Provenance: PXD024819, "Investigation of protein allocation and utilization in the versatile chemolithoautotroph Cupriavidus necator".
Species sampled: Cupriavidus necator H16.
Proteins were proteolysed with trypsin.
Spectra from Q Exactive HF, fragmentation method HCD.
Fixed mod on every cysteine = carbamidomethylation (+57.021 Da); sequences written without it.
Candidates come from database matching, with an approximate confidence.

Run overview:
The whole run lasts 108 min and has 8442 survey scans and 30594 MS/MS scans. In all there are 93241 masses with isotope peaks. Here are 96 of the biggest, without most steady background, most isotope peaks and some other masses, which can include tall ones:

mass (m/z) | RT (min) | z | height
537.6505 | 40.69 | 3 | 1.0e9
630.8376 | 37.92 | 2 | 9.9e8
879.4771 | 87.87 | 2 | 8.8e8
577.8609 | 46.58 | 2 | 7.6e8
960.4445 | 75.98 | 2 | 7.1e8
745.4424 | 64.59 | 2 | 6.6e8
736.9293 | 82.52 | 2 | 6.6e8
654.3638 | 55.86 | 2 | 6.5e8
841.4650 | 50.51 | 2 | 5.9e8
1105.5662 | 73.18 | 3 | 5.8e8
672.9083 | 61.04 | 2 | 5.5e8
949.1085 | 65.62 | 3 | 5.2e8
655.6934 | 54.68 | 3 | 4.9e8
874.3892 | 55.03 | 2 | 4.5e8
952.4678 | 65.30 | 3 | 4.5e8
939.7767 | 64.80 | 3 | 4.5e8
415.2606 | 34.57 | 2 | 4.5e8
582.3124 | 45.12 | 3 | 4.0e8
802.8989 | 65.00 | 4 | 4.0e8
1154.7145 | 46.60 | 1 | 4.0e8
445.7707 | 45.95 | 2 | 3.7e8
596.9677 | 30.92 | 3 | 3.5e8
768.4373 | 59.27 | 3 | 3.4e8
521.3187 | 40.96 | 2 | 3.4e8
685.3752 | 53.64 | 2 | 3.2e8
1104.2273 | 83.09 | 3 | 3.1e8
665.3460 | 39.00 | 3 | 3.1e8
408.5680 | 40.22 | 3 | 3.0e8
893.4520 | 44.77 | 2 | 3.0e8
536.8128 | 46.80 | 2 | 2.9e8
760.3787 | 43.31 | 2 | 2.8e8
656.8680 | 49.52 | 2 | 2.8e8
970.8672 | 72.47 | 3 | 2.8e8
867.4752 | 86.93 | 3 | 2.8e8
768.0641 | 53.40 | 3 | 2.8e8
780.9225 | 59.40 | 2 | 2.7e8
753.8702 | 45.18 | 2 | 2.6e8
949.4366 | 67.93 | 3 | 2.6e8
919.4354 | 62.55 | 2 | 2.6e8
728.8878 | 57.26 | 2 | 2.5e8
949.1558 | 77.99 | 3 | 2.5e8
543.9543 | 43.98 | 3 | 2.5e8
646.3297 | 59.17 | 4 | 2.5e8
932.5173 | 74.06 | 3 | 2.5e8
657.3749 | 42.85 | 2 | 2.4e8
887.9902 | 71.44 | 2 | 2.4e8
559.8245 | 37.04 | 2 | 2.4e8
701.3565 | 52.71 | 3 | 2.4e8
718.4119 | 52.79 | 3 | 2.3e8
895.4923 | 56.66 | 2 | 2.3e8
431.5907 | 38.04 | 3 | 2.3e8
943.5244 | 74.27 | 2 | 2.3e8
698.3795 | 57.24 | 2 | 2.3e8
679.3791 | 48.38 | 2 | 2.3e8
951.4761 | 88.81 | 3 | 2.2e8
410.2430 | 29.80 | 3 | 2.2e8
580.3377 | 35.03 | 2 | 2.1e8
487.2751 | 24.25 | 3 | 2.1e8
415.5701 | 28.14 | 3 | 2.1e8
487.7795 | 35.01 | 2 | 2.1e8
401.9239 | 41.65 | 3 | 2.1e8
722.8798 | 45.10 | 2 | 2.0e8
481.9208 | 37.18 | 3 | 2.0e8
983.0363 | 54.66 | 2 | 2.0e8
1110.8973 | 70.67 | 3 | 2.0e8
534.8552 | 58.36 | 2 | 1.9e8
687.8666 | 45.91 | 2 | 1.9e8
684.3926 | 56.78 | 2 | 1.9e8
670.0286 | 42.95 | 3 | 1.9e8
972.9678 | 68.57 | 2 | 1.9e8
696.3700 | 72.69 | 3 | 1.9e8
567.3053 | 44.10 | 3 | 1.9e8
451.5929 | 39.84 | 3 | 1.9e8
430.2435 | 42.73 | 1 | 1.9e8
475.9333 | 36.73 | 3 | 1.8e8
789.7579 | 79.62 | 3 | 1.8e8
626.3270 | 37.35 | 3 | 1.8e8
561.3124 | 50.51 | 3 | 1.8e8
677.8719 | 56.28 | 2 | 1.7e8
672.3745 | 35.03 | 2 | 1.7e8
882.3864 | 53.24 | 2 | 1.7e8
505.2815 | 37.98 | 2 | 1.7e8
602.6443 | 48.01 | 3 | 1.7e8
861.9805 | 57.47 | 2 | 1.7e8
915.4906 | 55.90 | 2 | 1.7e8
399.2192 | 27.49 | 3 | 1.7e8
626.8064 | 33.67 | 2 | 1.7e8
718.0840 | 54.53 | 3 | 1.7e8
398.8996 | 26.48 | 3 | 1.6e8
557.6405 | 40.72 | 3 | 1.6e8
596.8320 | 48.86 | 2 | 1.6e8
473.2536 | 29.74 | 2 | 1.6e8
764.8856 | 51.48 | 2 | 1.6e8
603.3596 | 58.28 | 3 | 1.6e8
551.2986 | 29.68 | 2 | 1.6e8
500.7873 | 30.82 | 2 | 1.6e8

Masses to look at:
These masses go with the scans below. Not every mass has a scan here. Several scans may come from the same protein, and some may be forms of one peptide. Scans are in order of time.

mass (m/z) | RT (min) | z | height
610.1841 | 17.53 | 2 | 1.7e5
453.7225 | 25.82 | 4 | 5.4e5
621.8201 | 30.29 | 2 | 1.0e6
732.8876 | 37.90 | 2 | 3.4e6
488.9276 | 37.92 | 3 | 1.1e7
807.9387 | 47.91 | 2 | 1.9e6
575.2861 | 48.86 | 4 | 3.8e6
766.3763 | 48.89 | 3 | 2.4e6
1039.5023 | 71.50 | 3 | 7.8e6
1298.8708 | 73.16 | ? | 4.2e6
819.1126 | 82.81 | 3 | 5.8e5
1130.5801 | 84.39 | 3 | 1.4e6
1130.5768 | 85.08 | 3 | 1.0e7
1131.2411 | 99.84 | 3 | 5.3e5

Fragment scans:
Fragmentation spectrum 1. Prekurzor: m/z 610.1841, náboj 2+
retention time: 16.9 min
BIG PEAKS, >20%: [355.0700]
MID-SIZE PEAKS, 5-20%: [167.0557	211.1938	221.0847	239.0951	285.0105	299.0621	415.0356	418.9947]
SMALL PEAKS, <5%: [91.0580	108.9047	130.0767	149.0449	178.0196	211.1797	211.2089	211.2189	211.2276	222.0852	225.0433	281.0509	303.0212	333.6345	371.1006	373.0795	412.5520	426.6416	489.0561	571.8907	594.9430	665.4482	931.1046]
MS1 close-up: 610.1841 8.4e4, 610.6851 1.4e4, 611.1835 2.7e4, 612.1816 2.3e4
Putative peptide: unknown

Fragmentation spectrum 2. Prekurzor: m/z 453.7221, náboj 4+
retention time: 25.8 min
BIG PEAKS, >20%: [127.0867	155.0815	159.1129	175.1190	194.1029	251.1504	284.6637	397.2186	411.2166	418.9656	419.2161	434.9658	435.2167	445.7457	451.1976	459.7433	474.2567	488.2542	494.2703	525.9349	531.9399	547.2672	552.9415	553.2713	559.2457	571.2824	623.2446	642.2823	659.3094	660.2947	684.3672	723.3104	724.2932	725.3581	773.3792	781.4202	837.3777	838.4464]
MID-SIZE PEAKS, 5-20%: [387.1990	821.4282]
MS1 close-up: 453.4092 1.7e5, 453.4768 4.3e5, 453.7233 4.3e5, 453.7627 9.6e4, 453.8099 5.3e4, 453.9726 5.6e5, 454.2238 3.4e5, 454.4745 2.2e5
Putative peptide: unassigned

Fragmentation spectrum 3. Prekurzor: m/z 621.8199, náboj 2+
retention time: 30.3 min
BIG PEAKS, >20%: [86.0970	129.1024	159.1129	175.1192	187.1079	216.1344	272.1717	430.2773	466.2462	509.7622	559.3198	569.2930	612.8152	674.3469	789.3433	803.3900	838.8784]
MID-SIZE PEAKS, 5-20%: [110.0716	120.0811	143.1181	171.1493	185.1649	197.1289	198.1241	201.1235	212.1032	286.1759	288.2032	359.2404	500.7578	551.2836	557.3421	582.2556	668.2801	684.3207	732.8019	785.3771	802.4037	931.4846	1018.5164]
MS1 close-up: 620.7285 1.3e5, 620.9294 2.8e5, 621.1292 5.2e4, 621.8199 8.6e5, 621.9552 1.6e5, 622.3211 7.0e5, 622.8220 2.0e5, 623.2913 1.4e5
Putative peptide: (pyro)-QLSKEDEAALR - 99%
Explained peaks:
ion	m/z
immonium L/I	86.0970
y1	175.1192
a2	197.1289
internal-SK-H2O	198.1241
internal-LS	201.1235
internal-SK	216.1344
y2	288.2032
y3	359.2404
y4	430.2773
y8++	466.2462
y9-H2O++	500.7578
y9++	509.7622
b5-H2O	551.2836
y5	559.3198
b5	569.2930
p-H2O++	612.8152
y6	674.3469
b6	684.3207
y7-H2O	785.3771
y7	803.3900
y8	931.4846
y9	1018.5164

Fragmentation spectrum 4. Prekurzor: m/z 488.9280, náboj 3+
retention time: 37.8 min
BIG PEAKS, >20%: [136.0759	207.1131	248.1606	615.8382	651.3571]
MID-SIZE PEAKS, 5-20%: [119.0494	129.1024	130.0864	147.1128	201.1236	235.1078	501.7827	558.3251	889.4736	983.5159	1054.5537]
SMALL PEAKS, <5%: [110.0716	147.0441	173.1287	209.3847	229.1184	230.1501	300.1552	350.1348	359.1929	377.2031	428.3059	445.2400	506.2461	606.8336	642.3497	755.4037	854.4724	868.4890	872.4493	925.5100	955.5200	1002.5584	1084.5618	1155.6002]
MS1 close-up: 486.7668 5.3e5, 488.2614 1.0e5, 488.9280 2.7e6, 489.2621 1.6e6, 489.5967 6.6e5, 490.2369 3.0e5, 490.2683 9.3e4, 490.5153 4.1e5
Putative peptide: YADLINRIEETK - 99%
Explained peaks:
ion	m/z
y1-H2O	129.1024
y1-NH3	130.0864
immonium Y	136.0759
y1	147.1128
internal-DL-CO	201.1236
a2	207.1131
internal-DL	229.1184
y2-H2O	230.1501
b2	235.1078
y2	248.1606
internal-ADL	300.1552
b3	350.1348
y3-H2O	359.1929
y3	377.2031
y7++	445.2400
y8++	501.7827
y4	506.2461
y9++	558.3251
y10-H2O++	606.8336
y10++	615.8382
y11-H2O++	642.3497
y11++	651.3571
y7-NH3	872.4493
y7	889.4736
y8	1002.5584

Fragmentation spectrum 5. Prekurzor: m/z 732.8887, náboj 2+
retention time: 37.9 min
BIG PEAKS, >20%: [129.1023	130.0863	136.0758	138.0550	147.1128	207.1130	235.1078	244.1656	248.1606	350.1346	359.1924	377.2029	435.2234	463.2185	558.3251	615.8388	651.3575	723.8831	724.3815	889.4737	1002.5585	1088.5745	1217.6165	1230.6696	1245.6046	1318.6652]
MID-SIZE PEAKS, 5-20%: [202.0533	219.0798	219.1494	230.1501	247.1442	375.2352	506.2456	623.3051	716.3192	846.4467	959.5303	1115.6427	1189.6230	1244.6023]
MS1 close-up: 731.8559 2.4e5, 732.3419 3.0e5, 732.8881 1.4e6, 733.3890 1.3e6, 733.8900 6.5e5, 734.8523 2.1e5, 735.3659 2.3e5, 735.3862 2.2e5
Same neutral mass as scan 4, in a different charge state and at about the same time. The peaks in common include that scan's y2, y3, y4, y7, y8, y9++, y10++ and y11++.
Putative peptide: YADLINRIEETK - 99%
Explained peaks:
ion	m/z
y1-H2O	129.1023
y1-NH3	130.0863
immonium Y	136.0758
y1	147.1128
a2	207.1130
y2-H2O	230.1501
b2	235.1078
y2	248.1606
b3	350.1346
y3-H2O	359.1924
y3	377.2029
a4	435.2234
b4	463.2185
y4	506.2456
y9++	558.3251
y10++	615.8388
y11++	651.3575
p-H2O++	723.8831
p-NH3++	724.3815
b7	846.4467
y7	889.4737
b8	959.5303
y8	1002.5585
b9	1088.5745
y9	1115.6427
a10	1189.6230
b10	1217.6165
y10	1230.6696
b11	1318.6652

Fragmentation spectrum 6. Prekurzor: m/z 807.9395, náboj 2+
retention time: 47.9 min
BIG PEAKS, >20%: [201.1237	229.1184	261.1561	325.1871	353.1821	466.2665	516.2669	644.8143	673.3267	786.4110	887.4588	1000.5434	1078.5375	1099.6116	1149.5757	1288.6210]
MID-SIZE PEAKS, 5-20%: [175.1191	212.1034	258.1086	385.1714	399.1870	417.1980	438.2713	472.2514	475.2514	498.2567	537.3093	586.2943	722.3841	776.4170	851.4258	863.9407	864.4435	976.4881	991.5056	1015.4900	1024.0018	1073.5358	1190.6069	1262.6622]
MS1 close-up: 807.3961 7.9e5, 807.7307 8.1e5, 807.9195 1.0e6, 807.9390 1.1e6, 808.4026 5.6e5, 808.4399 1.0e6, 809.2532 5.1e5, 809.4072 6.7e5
Putative peptide: VDSTLVLTISNPEAR - 99%
Explained peaks:
ion	m/z
y1	175.1191
b4-H2O	385.1714
internal-DSTL	417.1980
y4	472.2514
b5-H2O	498.2567
b5	516.2669
y5	586.2943
y6	673.3267
y7	786.4110
y8	887.4588
y9	1000.5434
y10	1099.6116

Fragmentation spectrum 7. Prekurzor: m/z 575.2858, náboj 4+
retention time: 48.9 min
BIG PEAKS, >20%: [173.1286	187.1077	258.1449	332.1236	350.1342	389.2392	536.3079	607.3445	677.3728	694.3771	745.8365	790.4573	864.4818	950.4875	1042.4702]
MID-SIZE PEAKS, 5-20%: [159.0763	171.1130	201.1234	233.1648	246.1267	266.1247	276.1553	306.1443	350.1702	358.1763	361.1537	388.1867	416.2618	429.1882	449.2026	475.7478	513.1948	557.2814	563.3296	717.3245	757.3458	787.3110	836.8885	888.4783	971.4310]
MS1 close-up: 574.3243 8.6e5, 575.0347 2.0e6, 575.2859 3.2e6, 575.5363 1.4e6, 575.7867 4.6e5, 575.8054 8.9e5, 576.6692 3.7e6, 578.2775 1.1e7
Putative peptide: DSFVAALHHPDGGEGISAFLEK via the M+1 peak - 90%
Explained peaks:
ion	m/z
internal-SA	159.0763
internal-VA	171.1130
internal-IS-CO	173.1286
internal-IS	201.1234
y2-H2O	258.1449
y2	276.1553
internal-SAF	306.1443
b3-H2O	332.1236
b3	350.1342
y3	389.2392
b4	449.2026
internal-PDGGEG	513.1948
y4	536.3079
y5	607.3445
y6	694.3771
b14++	717.3245
b15++	745.8365
b17-H2O++	836.8885
y8	864.4818

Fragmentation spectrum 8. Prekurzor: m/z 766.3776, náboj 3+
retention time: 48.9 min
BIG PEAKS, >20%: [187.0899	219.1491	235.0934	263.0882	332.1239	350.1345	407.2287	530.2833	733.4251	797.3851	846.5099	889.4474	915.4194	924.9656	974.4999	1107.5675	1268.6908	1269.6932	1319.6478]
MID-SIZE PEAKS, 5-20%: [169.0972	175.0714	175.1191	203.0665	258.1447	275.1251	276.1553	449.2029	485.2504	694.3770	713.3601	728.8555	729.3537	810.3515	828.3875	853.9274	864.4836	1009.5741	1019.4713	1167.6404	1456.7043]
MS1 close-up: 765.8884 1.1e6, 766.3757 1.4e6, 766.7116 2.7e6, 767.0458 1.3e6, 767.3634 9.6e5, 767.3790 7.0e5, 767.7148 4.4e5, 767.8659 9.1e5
Putative peptide: DSFVAALHHPDGGEGISAFLEK - 99%
Explained peaks:
ion	m/z
a2	175.0714
b2	203.0665
y2-H2O	258.1447
internal-HH	275.1251
y2	276.1553
b3-H2O	332.1239
b3	350.1345
b4	449.2029
y6	694.3770
y14++	728.8555
y14++ iso1	729.3537
y15++	797.3851
y16++	853.9274
y8	864.4836
y17++	889.4474
y18++	924.9656
y19++	974.4999
y11	1107.5675
y13	1319.6478
y14	1456.7043

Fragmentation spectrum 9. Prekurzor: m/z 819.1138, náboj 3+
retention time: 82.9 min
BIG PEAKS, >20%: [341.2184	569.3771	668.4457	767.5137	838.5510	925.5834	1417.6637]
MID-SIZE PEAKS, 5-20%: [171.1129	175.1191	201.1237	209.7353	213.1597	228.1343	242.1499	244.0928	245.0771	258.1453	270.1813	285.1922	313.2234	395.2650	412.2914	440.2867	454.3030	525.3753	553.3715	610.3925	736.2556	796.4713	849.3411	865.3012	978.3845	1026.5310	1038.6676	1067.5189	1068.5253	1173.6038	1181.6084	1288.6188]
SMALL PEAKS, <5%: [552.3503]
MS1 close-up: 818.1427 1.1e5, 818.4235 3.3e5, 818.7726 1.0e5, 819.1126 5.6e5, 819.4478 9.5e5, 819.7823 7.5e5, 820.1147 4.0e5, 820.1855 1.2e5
Putative peptide: VAGIVLGWDDFDELSAVVPLLAR - 99%
Explained peaks:
ion	m/z
b2	171.1129
y1	175.1191
internal-LS	201.1237
internal-IV	213.1597
b3	228.1343
internal-AGI	242.1499
internal-DE	245.0771
internal-SAV	258.1453
internal-GIV	270.1813
y5++	285.1922
a4	313.2234
b4	341.2184
internal-PLLA	395.2650
a5	412.2914
b5	440.2867
a6	525.3753
y5-NH3	552.3503
b6	553.3715
y5	569.3771
b7	610.3925
y6	668.4457
y7	767.5137
b8	796.4713
y8	838.5510
y9	925.5834
b10	1026.5310
y10	1038.6676
b11	1173.6038
b12	1288.6188
b13	1417.6637

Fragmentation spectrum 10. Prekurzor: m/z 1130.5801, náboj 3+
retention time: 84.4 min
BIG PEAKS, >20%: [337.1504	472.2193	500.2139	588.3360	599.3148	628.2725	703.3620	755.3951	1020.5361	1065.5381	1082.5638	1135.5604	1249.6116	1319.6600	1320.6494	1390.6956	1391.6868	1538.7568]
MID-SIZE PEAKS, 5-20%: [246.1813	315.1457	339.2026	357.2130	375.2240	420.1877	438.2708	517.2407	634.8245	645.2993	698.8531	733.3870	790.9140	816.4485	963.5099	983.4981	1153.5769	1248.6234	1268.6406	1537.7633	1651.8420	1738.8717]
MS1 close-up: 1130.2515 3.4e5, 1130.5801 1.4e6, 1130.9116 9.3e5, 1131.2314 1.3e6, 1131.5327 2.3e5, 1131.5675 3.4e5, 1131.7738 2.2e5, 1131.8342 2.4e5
Putative peptide: QPQYQPLQVWQLAASLFAANN(deam)GFLDNVEVK - 95%
Explained peaks:
ion	m/z
y2	246.1813
internal-WQ	315.1457
b3-NH3	337.1504
internal-QPL	339.2026
y3-H2O	357.2130
y3	375.2240
internal-QYQ	420.1877
internal-PLQV	438.2708
b4-NH3	500.2139
b4	517.2407
y5	588.3360
b5-NH3	628.2725
b5	645.2993
y6	703.3620
y7	816.4485
y8	963.5099
b8	983.4981
y9	1020.5361
b9-NH3	1065.5381
b9	1082.5638
y10	1135.5604
y11	1249.6116
b10	1268.6406
y12	1320.6494
y13	1391.6868
y14	1538.7568
b14	1651.8420
b15	1738.8717

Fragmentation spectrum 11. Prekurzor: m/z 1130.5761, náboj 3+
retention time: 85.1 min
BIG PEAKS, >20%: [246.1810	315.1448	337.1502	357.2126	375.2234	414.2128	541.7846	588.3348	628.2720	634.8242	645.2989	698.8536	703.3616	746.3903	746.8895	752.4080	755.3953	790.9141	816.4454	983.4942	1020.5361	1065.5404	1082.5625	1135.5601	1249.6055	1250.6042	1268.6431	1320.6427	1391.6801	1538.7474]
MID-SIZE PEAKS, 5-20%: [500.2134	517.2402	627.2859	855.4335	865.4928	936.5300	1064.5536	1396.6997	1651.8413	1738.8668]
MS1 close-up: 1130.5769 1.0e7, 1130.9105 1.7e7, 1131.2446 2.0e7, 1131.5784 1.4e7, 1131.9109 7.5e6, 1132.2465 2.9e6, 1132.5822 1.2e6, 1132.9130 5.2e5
Same precursor as scan 10. Shared peaks include scan 10's y6, y7, y9, y10, y11, y12, y13 and y14.
Putative peptide: QPQYQPLQVWQLAASLFAANN(deam)GFLDNVEVK - 99%
Explained peaks:
ion	m/z
y2	246.1810
internal-WQ	315.1448
b3-NH3	337.1502
y3-H2O	357.2126
y3	375.2234
internal-QVW	414.2128
b4-NH3	500.2134
b4	517.2402
y5	588.3348
b5-H2O	627.2859
b5-NH3	628.2720
b5	645.2989
y6	703.3616
internal-PLQVWQ	752.4080
y7	816.4454
b7	855.4335
b8	983.4942
y9	1020.5361
b9-H2O	1064.5536
b9-NH3	1065.5404
b9	1082.5625
y10	1135.5601
y11	1249.6055
y11 iso1	1250.6042
b10	1268.6431
y12	1320.6427
y13	1391.6801
b11	1396.6997
y14	1538.7474

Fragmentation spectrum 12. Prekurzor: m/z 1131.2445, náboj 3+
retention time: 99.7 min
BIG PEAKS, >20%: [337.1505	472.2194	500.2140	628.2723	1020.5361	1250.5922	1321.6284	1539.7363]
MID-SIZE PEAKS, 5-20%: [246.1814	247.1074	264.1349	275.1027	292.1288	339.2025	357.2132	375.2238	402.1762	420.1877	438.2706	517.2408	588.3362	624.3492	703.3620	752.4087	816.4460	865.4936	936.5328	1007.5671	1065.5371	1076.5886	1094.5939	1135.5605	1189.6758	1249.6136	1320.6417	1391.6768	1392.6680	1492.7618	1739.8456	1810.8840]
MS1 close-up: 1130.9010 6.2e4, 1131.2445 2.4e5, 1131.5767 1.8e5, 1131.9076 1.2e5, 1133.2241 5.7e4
Putative peptide: QPQYQPLQVWQLAASLFAANN(deam)GFLDNVEVK via the M+2 peak - 90%
Explained peaks:
ion	m/z
y2	246.1814
internal-QY-CO	264.1349
internal-QY	292.1288
b3-NH3	337.1505
internal-QPL	339.2025
y3-H2O	357.2132
y3	375.2238
internal-QYQ	420.1877
internal-PLQV	438.2706
b4-NH3	500.2140
b4	517.2408
y5	588.3362
internal-PLQVW	624.3492
b5-NH3	628.2723
y6	703.3620
internal-PLQVWQ	752.4087
y7	816.4460
y9	1020.5361
b9-NH3	1065.5371
y10	1135.5605
y11	1249.6136
y12	1320.6417
y13	1391.6768
b12-NH3	1492.7618

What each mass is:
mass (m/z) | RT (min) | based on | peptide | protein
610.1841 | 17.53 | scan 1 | unlabelled | -
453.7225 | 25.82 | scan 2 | unlabelled | -
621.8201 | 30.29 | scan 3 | (pyro)-QLSKEDEAALR | atpA
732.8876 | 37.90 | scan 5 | YADLINRIEETK | atpA
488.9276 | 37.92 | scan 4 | YADLINRIEETK | atpA
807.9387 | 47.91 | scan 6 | VDSTLVLTISNPEAR | Enoyl-CoA hydratase (Q0KCM9)
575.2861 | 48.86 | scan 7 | DSFVAALHHPDGGEGISAFLEK via the M+1 peak | Enoyl-CoA hydratase (Q0KCM9)
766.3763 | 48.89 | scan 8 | DSFVAALHHPDGGEGISAFLEK | Enoyl-CoA hydratase (Q0KCM9)
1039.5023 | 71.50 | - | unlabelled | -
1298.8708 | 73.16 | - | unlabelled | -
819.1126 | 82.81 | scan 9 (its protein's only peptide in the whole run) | VAGIVLGWDDFDELSAVVPLLAR | edd2 (rests on one peptide)
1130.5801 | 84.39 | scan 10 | QPQYQPLQVWQLAASLFAANN(deam)GFLDNVEVK | atpA
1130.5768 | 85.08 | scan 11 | QPQYQPLQVWQLAASLFAANN(deam)GFLDNVEVK | atpA
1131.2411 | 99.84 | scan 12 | QPQYQPLQVWQLAASLFAANN(deam)GFLDNVEVK via the M+2 peak | atpA

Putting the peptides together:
- Scans 3, 4, 5, 10, 11 and 12: 3 peptides of ATP synthase subunit alpha (atpA, Q0K5M5). These scans cover residues 433-462 and 479-501 of its 513 residues.
- Scans 6, 7 and 8: 2 peptides of Enoyl-CoA hydratase (H16_A1101, Q0KCM9). These scans cover residues 10-24 and 232-253 of its 259 residues.